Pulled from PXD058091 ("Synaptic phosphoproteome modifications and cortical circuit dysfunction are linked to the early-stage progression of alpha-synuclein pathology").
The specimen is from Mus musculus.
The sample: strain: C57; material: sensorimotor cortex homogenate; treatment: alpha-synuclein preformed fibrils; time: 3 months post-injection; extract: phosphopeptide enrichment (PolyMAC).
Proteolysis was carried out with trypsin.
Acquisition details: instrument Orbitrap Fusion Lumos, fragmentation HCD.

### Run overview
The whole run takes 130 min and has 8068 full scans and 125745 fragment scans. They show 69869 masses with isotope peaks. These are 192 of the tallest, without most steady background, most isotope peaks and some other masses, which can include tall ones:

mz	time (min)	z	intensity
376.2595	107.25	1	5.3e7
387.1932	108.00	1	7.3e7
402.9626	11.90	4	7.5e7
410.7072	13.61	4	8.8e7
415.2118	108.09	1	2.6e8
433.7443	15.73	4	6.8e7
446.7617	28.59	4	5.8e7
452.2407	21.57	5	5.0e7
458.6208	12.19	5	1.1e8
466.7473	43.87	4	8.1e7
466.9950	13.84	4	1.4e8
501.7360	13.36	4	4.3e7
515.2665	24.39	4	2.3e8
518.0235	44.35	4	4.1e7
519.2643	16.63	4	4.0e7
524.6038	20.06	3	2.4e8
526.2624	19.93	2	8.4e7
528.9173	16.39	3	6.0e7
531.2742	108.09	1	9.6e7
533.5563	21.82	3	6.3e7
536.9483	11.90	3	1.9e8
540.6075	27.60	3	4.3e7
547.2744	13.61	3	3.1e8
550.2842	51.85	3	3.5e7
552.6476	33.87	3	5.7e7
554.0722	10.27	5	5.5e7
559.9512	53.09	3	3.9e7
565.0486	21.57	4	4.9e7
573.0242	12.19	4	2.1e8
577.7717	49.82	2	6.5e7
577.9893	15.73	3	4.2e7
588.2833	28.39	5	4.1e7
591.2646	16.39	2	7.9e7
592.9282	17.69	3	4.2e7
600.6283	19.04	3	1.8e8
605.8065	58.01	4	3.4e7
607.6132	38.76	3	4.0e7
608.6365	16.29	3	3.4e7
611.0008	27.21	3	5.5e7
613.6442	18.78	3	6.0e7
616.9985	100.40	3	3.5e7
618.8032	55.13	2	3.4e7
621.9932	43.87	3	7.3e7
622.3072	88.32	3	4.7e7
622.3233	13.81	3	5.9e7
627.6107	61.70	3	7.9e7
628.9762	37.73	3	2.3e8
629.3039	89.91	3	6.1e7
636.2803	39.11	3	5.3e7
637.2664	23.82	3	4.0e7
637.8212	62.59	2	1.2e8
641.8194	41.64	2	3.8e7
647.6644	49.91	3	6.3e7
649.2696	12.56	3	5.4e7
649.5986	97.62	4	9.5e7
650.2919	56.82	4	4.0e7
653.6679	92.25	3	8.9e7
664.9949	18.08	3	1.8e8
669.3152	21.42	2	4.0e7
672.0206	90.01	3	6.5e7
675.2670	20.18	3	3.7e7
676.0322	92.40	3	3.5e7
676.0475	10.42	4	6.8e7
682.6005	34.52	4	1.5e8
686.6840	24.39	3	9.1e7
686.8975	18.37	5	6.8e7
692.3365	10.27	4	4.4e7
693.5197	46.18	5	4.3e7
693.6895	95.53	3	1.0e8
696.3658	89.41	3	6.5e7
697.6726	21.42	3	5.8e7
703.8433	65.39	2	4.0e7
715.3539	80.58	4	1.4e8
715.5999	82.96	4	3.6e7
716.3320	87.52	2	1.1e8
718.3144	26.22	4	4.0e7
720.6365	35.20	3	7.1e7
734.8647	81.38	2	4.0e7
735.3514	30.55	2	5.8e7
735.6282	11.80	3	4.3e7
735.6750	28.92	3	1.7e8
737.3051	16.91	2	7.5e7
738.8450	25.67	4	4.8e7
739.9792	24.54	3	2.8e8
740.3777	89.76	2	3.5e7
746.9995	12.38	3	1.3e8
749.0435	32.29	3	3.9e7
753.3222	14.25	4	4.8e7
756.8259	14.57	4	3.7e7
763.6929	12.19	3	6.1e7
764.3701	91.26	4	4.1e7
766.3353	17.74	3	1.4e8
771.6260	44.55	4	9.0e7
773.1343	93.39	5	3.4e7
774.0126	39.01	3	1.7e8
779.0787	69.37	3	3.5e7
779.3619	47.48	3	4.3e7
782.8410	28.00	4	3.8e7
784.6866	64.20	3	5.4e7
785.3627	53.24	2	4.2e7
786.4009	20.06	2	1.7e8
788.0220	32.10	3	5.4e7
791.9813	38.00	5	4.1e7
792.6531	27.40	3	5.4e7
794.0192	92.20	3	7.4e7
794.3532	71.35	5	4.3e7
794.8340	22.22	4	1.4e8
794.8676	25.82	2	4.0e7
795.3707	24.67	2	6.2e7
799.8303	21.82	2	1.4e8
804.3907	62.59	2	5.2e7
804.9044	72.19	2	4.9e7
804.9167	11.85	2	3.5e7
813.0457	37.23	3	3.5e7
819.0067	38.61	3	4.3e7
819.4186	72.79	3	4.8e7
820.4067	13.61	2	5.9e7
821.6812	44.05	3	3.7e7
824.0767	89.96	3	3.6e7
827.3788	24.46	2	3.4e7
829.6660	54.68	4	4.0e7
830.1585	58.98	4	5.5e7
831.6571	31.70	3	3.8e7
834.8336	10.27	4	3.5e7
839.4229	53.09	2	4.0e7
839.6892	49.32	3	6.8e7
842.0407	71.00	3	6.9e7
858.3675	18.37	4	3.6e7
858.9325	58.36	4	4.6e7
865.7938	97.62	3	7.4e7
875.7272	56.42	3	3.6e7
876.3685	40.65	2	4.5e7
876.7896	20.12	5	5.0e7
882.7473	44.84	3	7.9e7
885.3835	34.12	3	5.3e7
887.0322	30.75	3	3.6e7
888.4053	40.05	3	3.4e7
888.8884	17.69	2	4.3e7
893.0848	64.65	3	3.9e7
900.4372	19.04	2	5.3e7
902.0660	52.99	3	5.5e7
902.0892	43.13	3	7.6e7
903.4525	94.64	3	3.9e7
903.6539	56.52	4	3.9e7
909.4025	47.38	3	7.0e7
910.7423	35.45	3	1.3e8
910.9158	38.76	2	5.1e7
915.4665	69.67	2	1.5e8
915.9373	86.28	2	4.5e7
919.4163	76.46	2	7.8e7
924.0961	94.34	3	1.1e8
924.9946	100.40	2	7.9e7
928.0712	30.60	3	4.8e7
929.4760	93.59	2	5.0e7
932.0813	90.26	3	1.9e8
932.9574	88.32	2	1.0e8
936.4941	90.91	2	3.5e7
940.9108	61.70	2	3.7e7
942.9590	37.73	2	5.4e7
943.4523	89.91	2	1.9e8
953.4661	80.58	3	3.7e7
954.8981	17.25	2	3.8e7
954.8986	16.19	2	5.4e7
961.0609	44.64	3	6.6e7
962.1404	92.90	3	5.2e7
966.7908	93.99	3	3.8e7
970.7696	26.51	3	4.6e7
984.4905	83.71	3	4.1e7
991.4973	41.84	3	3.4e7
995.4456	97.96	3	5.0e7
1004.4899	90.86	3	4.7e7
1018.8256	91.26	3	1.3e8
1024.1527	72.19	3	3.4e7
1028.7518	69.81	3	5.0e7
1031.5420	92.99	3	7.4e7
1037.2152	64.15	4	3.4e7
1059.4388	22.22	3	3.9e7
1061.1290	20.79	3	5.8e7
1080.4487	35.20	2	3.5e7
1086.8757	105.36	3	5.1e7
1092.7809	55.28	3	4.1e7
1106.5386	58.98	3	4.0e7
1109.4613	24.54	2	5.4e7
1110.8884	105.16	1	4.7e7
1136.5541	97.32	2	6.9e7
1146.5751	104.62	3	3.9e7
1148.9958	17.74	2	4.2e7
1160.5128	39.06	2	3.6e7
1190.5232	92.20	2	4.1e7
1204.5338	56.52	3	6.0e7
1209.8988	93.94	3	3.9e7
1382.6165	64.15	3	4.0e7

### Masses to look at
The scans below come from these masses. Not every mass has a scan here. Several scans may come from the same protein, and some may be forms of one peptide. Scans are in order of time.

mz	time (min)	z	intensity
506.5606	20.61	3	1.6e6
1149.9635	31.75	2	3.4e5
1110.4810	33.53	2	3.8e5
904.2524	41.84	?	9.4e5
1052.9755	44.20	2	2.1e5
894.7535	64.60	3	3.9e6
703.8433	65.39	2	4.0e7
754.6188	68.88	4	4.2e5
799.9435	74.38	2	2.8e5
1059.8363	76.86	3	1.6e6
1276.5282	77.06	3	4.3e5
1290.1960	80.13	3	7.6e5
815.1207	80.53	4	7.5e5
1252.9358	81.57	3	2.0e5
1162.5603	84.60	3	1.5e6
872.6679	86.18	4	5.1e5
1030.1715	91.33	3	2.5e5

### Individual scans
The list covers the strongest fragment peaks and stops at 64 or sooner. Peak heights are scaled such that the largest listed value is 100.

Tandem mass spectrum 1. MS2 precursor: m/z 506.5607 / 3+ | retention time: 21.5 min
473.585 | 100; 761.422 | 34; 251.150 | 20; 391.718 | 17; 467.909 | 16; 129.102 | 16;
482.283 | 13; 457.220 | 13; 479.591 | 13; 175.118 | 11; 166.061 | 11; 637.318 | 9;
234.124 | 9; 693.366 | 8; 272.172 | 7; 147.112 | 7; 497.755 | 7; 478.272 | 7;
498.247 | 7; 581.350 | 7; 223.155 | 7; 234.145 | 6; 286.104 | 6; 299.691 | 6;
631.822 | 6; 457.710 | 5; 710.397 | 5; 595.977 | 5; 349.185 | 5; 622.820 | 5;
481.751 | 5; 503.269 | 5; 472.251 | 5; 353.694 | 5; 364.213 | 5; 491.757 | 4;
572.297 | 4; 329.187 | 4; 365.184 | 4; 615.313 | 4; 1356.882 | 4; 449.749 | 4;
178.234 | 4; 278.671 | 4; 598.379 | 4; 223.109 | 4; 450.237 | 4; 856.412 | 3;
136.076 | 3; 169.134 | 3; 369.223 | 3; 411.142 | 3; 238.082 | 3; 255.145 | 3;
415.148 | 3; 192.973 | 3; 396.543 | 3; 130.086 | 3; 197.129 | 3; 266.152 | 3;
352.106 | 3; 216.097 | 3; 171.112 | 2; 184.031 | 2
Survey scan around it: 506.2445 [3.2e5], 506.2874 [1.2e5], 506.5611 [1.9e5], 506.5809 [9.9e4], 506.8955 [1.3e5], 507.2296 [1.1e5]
Top hit: SRS(ph)PSTESQLMSK - tentative; alternatively S(ph)RSPSTESQLMSK - doubtful; alternatively SRSPS(ph)TESQLMSK - doubtful
Localization is not certain.
Source protein: Beta-adducin (Add2, Q9QYB8)
Peak assignments, taking the likeliest candidate: 129.102 y(1)-H2O, 130.086 y(1)-NH3, 147.112 y(1), 234.145 y(2), 365.184 y(3), 411.142 b(3), 478.272 y(4), 693.366 y(6)

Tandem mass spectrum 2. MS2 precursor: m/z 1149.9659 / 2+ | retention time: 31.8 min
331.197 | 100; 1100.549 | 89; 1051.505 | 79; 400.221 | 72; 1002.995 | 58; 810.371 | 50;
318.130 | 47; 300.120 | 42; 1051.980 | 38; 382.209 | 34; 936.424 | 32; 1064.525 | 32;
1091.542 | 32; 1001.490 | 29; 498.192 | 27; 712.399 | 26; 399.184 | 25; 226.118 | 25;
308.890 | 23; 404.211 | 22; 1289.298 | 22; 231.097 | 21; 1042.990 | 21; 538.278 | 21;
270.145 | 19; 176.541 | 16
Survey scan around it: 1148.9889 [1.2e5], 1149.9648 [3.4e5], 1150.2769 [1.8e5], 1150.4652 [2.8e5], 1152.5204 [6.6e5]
Top hit: TESVTSGPLS(ph)PEGS(ph)PSKS(ph)PSK - tentative; alternatively TESVTS(ph)GPLSPEGS(ph)PSKS(ph)PSK - doubtful; alternatively TESVT(ph)SGPLSPEGS(ph)PSKS(ph)PSK - doubtful
Localization is not certain.
Source protein: Beta-adducin (Add2, Q9QYB8)
Peak assignments, taking the likeliest candidate: 231.097 b(2), 300.120 b(3)-H2O, 318.130 b(3), 331.197 y(3), 399.184 b(4)-H2O, 400.221 y(4)-H3PO4, 498.192 y(4), 712.399 y(7)-H3PO4, 810.371 y(7), 936.424 y(9)-H3PO4

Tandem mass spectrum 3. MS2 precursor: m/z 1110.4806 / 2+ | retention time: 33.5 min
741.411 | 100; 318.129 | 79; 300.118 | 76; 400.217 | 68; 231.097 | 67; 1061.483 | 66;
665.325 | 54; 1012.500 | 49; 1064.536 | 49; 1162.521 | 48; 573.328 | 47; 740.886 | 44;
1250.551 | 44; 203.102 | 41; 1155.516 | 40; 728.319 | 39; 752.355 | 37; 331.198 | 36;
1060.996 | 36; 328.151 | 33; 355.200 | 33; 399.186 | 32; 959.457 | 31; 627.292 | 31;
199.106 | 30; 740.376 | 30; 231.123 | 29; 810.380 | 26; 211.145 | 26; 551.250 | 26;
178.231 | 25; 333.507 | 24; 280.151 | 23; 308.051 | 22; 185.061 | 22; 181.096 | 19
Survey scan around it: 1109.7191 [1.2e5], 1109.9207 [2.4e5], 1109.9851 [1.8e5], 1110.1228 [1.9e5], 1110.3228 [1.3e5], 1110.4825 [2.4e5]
Top hit: TESVTSGPLSPEGS(ph)PSKS(ph)PSK isolated at M+1 - leaning; alternatively TESVTSGPLSPEGSPS(ph)KS(ph)PSK isolated at M+1 - doubtful
Localization is not certain.
Source protein: Beta-adducin (Add2, Q9QYB8)
Peak assignments, taking the likeliest candidate: 203.102 a(2), 231.097 b(2), 300.118 b(3)-H2O, 318.129 b(3), 331.198 y(3), 355.200 internal-SGPL, 399.186 b(4)-H2O, 400.217 y(4)-H3PO4, 810.380 y(7), 959.457 b(10), 1060.996 precursor-H3PO4²⁺, 1162.521 y(11)-H3PO4

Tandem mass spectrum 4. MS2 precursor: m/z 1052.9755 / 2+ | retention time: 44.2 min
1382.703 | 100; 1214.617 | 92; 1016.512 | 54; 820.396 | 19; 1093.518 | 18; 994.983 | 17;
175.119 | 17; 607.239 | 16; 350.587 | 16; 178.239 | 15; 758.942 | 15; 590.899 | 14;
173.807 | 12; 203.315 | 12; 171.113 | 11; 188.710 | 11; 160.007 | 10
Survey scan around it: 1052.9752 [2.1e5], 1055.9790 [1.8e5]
Top hit: GQDGS(ph)PTPAPTPVC(cam)PSTSLR - leaning; alternatively GQDGSPT(ph)PAPTPVC(cam)PSTSLR - doubtful
Localization is not certain.
Source protein: Cullin-9 (Cul9, Q80TT8)
Peak assignments, taking the likeliest candidate: 175.119 y(1), 820.396 y(7), 1016.512 y(9), 1214.617 y(11), 1382.703 y(13)

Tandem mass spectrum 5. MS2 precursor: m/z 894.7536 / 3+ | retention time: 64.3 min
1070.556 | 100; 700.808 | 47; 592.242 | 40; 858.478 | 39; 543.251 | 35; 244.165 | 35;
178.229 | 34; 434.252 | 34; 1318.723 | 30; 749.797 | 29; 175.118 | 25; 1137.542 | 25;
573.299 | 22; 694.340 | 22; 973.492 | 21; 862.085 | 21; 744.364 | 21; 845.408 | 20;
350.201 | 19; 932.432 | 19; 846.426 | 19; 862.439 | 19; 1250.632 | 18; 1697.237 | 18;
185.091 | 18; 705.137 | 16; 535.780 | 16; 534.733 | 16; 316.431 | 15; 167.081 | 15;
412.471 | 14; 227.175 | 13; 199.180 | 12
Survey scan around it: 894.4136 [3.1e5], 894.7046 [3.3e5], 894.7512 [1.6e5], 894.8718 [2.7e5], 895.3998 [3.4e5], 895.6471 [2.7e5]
Top hit: TLGRRDS(ph)SDDWEIPDGQITVGQR isolated at M+1 - tentative; alternatively TLGRRDSS(ph)DDWEIPDGQITVGQR isolated at M+1 - doubtful; alternatively T(ph)LGRRDSSDDWEIPDGQITVGQR isolated at M+1 - doubtful
Localization is not certain.
Source protein: Serine/threonine-protein kinase B-raf (Braf, P28028)
Peak assignments, taking the likeliest candidate: 175.118 y(1), 244.165 a(3), 350.201 b(6)²⁺, 534.733 b(9)²⁺, 535.780 y(10)²⁺, 543.251 b(10)-H3PO4²⁺, 592.242 b(10)²⁺, 700.808 b(12)-H3PO4²⁺, 749.797 b(12)²⁺, 858.478 y(8), 973.492 y(9), 1070.556 y(10)

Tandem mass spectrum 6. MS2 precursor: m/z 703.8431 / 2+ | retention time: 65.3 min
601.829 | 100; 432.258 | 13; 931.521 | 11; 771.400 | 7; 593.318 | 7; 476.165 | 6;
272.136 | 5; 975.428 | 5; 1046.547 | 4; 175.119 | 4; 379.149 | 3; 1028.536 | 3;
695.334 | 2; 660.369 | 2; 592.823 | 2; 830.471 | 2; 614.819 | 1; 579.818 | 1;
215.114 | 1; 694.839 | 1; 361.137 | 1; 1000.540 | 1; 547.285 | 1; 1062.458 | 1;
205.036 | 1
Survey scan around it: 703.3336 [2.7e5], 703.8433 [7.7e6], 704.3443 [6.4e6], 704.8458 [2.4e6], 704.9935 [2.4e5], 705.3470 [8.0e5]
Top hit: TLRGPS(ph)EGPSLGR - leaning; alternatively T(ph)LRGPSEGPSLGR - doubtful; alternatively TLRGPSEGPS(ph)LGR - doubtful
Localization is not certain.
Source protein: AF4/FMR2 family member 1 (Aff1, O88573)
Peak assignments, taking the likeliest candidate: 175.119 y(1), 215.114 y(2)-NH3, 432.258 y(4), 694.839 precursor-H2O²⁺, 695.334 precursor-NH3²⁺, 975.428 b(9), 1062.458 b(10)

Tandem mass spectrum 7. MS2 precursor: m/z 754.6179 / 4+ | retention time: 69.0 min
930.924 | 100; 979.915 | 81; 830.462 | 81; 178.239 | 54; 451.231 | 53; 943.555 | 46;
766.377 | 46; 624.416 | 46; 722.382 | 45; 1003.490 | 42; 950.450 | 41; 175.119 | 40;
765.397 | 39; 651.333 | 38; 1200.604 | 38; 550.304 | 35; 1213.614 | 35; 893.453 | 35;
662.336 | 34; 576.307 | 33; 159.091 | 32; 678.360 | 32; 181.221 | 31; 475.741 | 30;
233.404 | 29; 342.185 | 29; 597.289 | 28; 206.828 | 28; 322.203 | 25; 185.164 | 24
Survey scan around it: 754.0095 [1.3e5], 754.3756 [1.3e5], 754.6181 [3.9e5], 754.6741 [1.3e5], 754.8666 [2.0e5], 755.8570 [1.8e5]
Top hit: none found

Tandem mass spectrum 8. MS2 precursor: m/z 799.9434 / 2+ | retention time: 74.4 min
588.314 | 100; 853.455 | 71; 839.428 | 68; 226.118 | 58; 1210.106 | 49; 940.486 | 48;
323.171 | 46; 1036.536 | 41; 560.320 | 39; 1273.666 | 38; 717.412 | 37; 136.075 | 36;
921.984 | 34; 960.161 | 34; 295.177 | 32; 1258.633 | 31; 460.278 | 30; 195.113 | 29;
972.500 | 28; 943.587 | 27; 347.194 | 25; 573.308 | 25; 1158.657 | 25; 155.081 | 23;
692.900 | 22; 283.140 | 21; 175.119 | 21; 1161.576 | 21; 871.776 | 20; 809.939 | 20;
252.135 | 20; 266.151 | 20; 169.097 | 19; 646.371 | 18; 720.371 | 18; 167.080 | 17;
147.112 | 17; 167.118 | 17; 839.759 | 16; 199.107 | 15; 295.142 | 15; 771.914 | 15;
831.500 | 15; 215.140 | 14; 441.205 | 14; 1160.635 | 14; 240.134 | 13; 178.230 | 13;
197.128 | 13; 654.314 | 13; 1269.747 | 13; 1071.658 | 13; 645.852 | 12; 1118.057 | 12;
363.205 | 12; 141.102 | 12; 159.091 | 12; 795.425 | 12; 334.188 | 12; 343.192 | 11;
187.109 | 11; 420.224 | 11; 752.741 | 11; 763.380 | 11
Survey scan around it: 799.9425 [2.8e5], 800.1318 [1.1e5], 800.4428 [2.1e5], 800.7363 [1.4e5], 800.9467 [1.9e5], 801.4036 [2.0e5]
Top hit: SAGPQSQLLASVIAEK - fairly confident
Source protein: Beta-adducin (Add2, Q9QYB8)
Peak assignments: 147.112 y(1), 295.142 b(4)-H2O, 347.194 y(3), 441.205 b(5), 460.278 y(4), 646.371 y(6), 717.412 y(7), 943.587 y(9), 1071.658 y(10), 1158.657 y(11)

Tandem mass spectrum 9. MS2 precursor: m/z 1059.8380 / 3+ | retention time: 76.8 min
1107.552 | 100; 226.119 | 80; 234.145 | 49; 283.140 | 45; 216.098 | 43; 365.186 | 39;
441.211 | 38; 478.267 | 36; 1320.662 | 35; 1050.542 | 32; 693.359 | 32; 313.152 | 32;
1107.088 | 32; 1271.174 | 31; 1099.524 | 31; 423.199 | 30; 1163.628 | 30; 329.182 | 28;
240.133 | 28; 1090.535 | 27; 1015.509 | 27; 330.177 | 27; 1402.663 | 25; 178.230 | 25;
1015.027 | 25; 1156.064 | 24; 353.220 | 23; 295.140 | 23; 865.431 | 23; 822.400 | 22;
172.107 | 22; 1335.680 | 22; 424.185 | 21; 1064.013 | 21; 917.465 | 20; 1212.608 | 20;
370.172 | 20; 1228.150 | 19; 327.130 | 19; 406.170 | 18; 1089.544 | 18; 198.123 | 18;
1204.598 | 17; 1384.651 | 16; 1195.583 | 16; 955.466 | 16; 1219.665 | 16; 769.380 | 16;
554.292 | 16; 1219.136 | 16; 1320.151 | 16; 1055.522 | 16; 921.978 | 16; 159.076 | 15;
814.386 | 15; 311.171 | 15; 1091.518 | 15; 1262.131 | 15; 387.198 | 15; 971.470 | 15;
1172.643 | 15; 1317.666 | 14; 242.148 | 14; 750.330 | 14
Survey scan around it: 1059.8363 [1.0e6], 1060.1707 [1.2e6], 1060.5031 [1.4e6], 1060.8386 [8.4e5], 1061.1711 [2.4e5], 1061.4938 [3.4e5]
Top hit: SAGPQSQLLASVIAEKS(ph)RS(ph)PSTESQLMSK - leaning; alternatively SAGPQSQLLASVIAEKSRS(ph)PS(ph)TESQLMSK - doubtful; alternatively SAGPQSQLLASVIAEKSRS(ph)PST(ph)ESQLMSK - doubtful; alternatively SAGPQSQLLASVIAEKS(ph)RSPS(ph)TESQLMSK - doubtful
Localization is not certain.
Source protein: Beta-adducin (Add2, Q9QYB8)
Peak assignments, taking the likeliest candidate: 159.076 b(2), 198.123 internal-PQ-CO, 216.098 b(3), 226.119 internal-PQ, 234.145 y(2), 242.148 internal-QL, 283.140 internal-GPQ, 295.140 b(4)-H2O, 311.171 internal-SQL-H2O, 313.152 b(4), 329.182 internal-SQL, 365.186 y(3), 370.172 internal-GPQS, 423.199 b(5)-H2O, 424.185 b(5)-NH3, 441.211 b(5), 478.267 y(4), 554.292 internal-PQSQL, 693.359 y(6), 750.330 y(13)-H3PO4²⁺, 769.380 b(8), 814.386 y(14)-H3PO4²⁺, 822.400 y(7), 865.431 b(9)-NH3, 1064.013 y(19)-H3PO4²⁺, 1089.544 y(10)-H2O, 1099.524 y(20)-H3PO4²⁺, 1107.552 y(10), 1156.064 y(21)-H3PO4²⁺, 1212.608 y(22)-H3PO4²⁺, 1320.151 y(24)-H3PO4²⁺, 1320.662 y(24)-H3PO4²⁺ isotope

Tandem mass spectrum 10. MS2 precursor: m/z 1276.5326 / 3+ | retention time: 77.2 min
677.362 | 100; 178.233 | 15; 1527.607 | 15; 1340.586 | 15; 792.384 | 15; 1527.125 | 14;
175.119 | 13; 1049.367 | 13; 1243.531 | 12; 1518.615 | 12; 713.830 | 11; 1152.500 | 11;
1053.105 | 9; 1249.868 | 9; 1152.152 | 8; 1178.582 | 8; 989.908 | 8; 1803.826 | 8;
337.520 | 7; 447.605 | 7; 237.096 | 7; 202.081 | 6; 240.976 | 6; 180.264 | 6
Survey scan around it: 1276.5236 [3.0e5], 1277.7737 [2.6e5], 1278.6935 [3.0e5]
Top hit: S(ph)EDTVPEAAS(ph)PPPSQGQHYFDRFSEDDPEYLR isolated at M+1 - tentative; alternatively SEDT(ph)VPEAAS(ph)PPPSQGQHYFDRFSEDDPEYLR isolated at M+1 - doubtful
Localization is not certain.
Source protein: Beta-adducin (Add2, Q9QYB8), if the peptide is right
Peak assignments, taking the likeliest candidate: 175.119 y(1), 677.362 y(5), 713.830 y(11)²⁺, 792.384 y(6), 1049.367 b(10)-H3PO4, 1243.531 y(20)²⁺, 1340.586 y(22)²⁺

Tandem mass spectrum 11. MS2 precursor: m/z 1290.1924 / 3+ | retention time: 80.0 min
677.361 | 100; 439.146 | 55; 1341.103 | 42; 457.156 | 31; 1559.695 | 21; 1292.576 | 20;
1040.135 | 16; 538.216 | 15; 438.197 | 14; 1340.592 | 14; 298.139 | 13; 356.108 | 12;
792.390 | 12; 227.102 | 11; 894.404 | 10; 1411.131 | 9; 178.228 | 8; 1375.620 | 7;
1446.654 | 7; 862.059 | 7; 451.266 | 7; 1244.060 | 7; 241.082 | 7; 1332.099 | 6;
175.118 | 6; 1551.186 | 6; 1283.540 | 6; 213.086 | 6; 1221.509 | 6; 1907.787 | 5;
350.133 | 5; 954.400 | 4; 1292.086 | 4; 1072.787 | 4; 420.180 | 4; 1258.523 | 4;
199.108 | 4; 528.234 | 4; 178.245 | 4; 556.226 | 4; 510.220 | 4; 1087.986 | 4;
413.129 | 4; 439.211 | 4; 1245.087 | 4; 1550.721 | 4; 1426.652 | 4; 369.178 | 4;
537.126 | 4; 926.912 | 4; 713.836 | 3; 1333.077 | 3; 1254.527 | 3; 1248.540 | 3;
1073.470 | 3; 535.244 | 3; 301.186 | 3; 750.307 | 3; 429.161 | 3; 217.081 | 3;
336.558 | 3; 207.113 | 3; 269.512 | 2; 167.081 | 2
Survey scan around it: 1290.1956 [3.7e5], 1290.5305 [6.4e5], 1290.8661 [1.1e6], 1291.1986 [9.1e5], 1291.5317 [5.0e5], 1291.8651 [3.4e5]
Top hit: (ac)-S(ph)EDTVPEAAS(ph)PPPSQGQHYFDRFSEDDPEYLR - fairly confident
Source protein: Beta-adducin (Add2, Q9QYB8)
Peak assignments: 175.118 y(1), 241.082 b(2)-H3PO4, 298.139 internal-PEA, 356.108 b(3)-H3PO4, 369.178 internal-PEAA, 451.266 y(3), 457.156 b(4)-H3PO4, 510.220 y(8)-NH3²⁺, 537.126 b(4)-H2O, 556.226 b(5)-H3PO4, 677.361 y(5), 713.836 y(11)²⁺, 792.390 y(6), 1292.086 y(21)²⁺, 1332.099 y(22)-NH3²⁺, 1340.592 y(22)²⁺, 1341.103 y(22)²⁺ isotope, 1426.652 y(11), 1559.695 y(26)²⁺

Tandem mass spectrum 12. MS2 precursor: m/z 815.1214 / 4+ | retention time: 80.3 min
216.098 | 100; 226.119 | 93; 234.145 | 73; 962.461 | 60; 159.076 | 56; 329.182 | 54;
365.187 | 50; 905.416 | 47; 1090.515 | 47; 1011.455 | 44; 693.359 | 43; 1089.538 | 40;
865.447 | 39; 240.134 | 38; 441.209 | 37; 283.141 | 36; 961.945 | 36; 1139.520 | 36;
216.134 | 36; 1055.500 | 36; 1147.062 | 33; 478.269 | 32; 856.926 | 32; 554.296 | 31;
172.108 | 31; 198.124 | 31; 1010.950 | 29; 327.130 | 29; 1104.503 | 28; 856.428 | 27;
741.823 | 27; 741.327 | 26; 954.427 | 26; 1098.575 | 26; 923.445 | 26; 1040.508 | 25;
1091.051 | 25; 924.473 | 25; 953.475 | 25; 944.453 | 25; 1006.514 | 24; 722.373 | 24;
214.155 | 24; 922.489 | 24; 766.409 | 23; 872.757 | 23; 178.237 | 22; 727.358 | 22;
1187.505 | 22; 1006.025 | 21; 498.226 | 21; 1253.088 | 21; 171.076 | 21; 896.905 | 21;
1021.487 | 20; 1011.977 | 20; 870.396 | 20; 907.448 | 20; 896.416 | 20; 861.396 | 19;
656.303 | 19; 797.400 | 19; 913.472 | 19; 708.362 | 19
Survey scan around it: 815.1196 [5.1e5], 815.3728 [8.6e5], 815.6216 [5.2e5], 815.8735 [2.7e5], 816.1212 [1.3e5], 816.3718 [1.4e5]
Top hit: SAGPQSQLLASVIAEKS(ph)RS(ph)PS(ph)TESQLMSK - tentative; alternatively SAGPQSQLLAS(ph)VIAEKSRS(ph)PS(ph)TESQLMSK - doubtful
Localization is not certain.
Source protein: Beta-adducin (Add2, Q9QYB8), if the peptide is right
Peak assignments, taking the likeliest candidate: 159.076 b(2), 216.098 b(3), 216.134 y(2)-H2O, 226.119 internal-AGP, 234.145 y(2), 283.141 internal-GPQ, 329.182 internal-SQL, 365.187 y(3), 441.209 b(5), 478.269 y(4), 554.296 internal-PQSQL, 656.303 b(7), 693.359 y(6), 865.447 b(9)-NH3, 923.445 y(8), 1010.950 y(17)-H3PO4²⁺, 1011.455 y(17)-H3PO4²⁺ isotope, 1139.520 y(20)-H3PO4²⁺, 1187.505 y(10)

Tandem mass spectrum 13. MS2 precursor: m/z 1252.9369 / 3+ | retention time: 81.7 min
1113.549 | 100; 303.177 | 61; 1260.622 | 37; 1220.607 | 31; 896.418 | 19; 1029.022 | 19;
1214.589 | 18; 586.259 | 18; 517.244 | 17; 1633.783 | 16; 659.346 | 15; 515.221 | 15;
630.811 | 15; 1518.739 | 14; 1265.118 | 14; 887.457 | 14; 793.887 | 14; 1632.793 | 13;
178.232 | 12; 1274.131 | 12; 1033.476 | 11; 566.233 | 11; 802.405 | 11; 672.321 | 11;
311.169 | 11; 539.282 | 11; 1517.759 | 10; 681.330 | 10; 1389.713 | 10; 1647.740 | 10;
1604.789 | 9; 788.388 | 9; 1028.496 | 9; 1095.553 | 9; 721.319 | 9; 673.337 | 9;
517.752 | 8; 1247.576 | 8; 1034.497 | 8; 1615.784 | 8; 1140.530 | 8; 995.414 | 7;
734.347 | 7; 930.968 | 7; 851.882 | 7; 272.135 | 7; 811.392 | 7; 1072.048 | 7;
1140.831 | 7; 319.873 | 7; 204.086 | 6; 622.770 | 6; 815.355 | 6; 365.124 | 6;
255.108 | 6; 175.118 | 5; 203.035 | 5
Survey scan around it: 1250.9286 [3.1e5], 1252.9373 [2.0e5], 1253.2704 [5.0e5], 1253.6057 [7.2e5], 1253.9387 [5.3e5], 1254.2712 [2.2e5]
Top hit: DRSSS(ph)APNVHINTIEPVNIDEKFPEVELQDQR - tentative; alternatively DRSS(ph)SAPNVHINTIEPVNIDEKFPEVELQDQR - doubtful; alternatively DRS(ph)SSAPNVHINTIEPVNIDEKFPEVELQDQR - doubtful
Localization is not certain.
Source protein: a variant or close relative of Serine/threonine-protein kinase B-raf (Braf, P28028)
Peak assignments, taking the likeliest candidate: 175.118 y(1), 255.108 b(2)-NH3, 272.135 b(2), 303.177 y(2), 311.169 internal-PNV, 515.221 b(5)-H3PO4, 517.244 b(10)-H3PO4²⁺, 539.282 internal-PVNID, 566.233 b(10)²⁺, 586.259 b(6)-H3PO4, 622.770 b(11)²⁺, 630.811 y(10)²⁺, 659.346 y(5), 681.330 b(13)-H3PO4²⁺, 721.319 b(13)-H2O²⁺, 788.388 y(6), 887.457 y(7), 896.418 b(9)-H3PO4, 1033.476 b(10)-H3PO4, 1095.553 y(9)-H2O, 1113.549 y(9), 1214.589 y(31)³⁺, 1260.622 y(10), 1517.759 y(12), 1632.793 y(13), 1633.783 y(13) isotope

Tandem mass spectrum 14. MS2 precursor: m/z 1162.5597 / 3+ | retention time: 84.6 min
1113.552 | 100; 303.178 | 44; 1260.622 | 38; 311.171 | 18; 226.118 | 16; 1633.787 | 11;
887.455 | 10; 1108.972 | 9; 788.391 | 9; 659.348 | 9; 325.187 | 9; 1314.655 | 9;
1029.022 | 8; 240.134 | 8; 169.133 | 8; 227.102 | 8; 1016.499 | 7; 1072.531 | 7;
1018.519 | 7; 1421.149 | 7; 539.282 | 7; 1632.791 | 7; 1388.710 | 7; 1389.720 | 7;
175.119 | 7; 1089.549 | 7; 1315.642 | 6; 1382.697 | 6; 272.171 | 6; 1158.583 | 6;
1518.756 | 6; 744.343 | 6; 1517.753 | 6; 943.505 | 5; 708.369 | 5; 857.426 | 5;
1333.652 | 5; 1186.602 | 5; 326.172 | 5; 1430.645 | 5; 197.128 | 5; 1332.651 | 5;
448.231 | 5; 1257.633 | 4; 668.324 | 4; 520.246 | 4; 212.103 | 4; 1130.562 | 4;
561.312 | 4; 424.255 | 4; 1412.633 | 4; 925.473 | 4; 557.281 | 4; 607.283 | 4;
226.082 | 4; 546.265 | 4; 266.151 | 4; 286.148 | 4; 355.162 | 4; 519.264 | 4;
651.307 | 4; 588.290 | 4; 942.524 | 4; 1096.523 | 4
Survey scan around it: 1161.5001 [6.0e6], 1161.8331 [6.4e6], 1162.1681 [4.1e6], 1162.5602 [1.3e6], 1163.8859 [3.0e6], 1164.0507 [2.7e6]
Top hit: S(ph)SSAPNVHINTIEPVNIDEKFPEVELQDQR - tentative; alternatively SSS(ph)APNVHINTIEPVNIDEKFPEVELQDQR - doubtful; alternatively SS(ph)SAPNVHINTIEPVNIDEKFPEVELQDQR - doubtful; alternatively SSSAPNVHINT(ph)IEPVNIDEKFPEVELQDQR - doubtful
Localization is not certain.
Source protein: a variant or close relative of Serine/threonine-protein kinase B-raf (Braf, P28028)
Peak assignments, taking the likeliest candidate: 169.133 internal-PV-CO, 175.119 y(1), 197.128 internal-PV, 212.103 internal-PN, 227.102 internal-EP, 286.148 y(2)-NH3, 303.178 y(2), 311.171 internal-PNV, 326.172 internal-EPV, 424.255 internal-PVNI, 448.231 internal-PNVH, 539.282 internal-PVNID, 546.265 y(4), 557.281 y(9)²⁺, 561.312 internal-PNVHI, 651.307 b(12)²⁺, 659.348 y(5), 668.324 internal-PVNIDE, 788.391 y(6), 887.455 y(7), 1016.499 y(8), 1096.523 y(9)-NH3, 1113.552 y(9), 1186.602 b(22)-H3PO4²⁺, 1260.622 y(10), 1332.651 b(13)-H3PO4, 1333.652 b(13)-H3PO4 isotope, 1388.710 y(11), 1389.720 y(11) isotope, 1412.633 b(13)-H2O, 1430.645 b(13), 1517.753 y(12), 1518.756 y(12) isotope, 1632.791 y(13), 1633.787 y(13) isotope

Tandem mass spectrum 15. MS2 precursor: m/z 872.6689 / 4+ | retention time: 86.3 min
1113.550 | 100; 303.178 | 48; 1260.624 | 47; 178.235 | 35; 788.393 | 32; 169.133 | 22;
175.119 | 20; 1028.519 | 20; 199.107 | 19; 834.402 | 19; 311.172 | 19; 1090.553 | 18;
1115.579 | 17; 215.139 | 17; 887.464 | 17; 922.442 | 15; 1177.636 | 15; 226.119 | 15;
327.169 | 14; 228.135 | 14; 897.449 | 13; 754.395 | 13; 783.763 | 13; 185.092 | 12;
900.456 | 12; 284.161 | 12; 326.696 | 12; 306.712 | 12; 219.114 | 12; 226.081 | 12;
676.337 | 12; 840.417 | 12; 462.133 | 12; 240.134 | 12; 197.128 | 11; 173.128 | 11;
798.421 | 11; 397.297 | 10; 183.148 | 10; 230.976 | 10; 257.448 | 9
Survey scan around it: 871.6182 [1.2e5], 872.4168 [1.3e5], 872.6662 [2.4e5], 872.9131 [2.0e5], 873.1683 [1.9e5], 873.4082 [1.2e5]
Top hit: S(ph)SSAPNVHINTIEPVNIDEKFPEVELQDQR isolated at M+2 - doubtful; alternatively S(ph)SSAPNVHIN(deam)TIEPVNIDEKFPEVELQDQR isolated at M+1 - doubtful; alternatively S(ph)SSAPN(deam)VHINTIEPVNIDEKFPEVELQDQR isolated at M+1 - doubtful; alternatively SSS(ph)APNVHINTIEPVNIDEKFPEVELQDQR isolated at M+2 - doubtful
Source protein: a variant or close relative of Serine/threonine-protein kinase B-raf (Braf, P28028), if the peptide is right
Peak assignments, taking the likeliest candidate: 175.119 y(1), 303.178 y(2), 311.172 internal-PNV, 788.393 y(6), 887.464 y(7), 1028.519 y(17)²⁺, 1113.550 y(9), 1260.624 y(10)

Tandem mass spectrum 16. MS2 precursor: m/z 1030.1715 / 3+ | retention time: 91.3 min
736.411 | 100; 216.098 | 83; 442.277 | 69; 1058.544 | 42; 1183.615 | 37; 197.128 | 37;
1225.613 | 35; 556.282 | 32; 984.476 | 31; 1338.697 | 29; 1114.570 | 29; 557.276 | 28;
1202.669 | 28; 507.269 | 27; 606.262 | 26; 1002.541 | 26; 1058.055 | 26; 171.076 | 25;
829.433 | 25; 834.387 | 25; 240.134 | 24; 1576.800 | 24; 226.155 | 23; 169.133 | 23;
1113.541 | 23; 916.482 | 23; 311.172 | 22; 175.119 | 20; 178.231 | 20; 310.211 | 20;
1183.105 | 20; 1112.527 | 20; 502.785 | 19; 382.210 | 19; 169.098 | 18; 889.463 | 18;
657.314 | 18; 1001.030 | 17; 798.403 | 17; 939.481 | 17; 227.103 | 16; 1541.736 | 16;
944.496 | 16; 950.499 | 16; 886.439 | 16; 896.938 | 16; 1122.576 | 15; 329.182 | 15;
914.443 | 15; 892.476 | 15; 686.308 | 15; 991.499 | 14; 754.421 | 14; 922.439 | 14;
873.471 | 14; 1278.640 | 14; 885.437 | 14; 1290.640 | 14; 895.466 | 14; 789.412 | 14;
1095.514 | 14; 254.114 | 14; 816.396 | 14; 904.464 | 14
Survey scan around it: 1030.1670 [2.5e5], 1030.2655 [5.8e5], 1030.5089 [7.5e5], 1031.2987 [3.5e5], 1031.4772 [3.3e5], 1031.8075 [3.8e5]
Top hit: S(ph)SSAPNVHINTIEPVNIDDLIRDQGFR isolated at M+1 - doubtful; alternatively SSS(ph)APNVHINTIEPVNIDDLIRDQGFR isolated at M+1 - doubtful; alternatively SS(ph)SAPNVHINTIEPVNIDDLIRDQGFR isolated at M+1 - doubtful; alternatively SSS(ph)APNVHIN(deam)TIEPVNIDDLIRDQGFR - doubtful
Source protein: Serine/threonine-protein kinase B-raf (Braf, P28028)
Peak assignments, taking the likeliest candidate: 175.119 y(1), 502.785 y(8)²⁺, 507.269 y(4), 829.433 y(14)²⁺, 873.471 y(7)-H2O, 885.437 y(15)-NH3²⁺, 950.499 y(16)²⁺, 1001.030 y(17)²⁺, 1058.055 y(18)²⁺, 1114.570 y(19)²⁺, 1183.105 y(20)²⁺, 1183.615 y(20)²⁺ isotope

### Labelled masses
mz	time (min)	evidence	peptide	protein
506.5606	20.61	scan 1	SRS(ph)PSTESQLMSK (site uncertain)	Add2
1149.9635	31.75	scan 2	TESVTSGPLS(ph)PEGS(ph)PSKS(ph)PSK (site uncertain)	Add2
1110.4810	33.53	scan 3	TESVTSGPLSPEGS(ph)PSKS(ph)PSK isolated at M+1 (site uncertain)	Add2
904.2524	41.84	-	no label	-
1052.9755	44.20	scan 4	GQDGS(ph)PTPAPTPVC(cam)PSTSLR (site uncertain)	Cul9
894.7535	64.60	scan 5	TLGRRDS(ph)SDDWEIPDGQITVGQR isolated at M+1 (site uncertain)	Braf
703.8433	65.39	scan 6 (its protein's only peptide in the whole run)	TLRGPS(ph)EGPSLGR (site uncertain)	Aff1 (rests on one peptide)
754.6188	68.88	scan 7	no label	-
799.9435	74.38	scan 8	SAGPQSQLLASVIAEK	Add2
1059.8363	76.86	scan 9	SAGPQSQLLASVIAEKS(ph)RS(ph)PSTESQLMSK (site uncertain)	Add2
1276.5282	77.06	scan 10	S(ph)EDTVPEAAS(ph)PPPSQGQHYFDRFSEDDPEYLR isolated at M+1 (only a guess)	Add2, if the peptide is right
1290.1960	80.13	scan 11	(ac)-S(ph)EDTVPEAAS(ph)PPPSQGQHYFDRFSEDDPEYLR	Add2
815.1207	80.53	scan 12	SAGPQSQLLASVIAEKS(ph)RS(ph)PS(ph)TESQLMSK (only a guess)	Add2, if the peptide is right
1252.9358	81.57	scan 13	DRSSS(ph)APNVHINTIEPVNIDEKFPEVELQDQR (site uncertain)	a variant or close relative of Braf
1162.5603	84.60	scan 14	S(ph)SSAPNVHINTIEPVNIDEKFPEVELQDQR (site uncertain)	a variant or close relative of Braf
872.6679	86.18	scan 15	S(ph)SSAPNVHINTIEPVNIDEKFPEVELQDQR isolated at M+2 (only a guess)	a variant or close relative of Braf, if the peptide is right
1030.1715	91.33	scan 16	S(ph)SSAPNVHINTIEPVNIDDLIRDQGFR isolated at M+1 (modification uncertain)	Braf

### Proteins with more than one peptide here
- Scans 1, 2, 3, 8, 9 and 11: 5 peptides of Beta-adducin (Add2, Q9QYB8). These scans cover residues 2-33, 512-540 and 683-703 of its 725 residues. Scans 10 and 12 may belong here too.
- Scans 5, 13, 14 and 16: 4 peptides of Serine/threonine-protein kinase B-raf (Braf, P28028) or of its close relatives. Scan 15 may belong here too.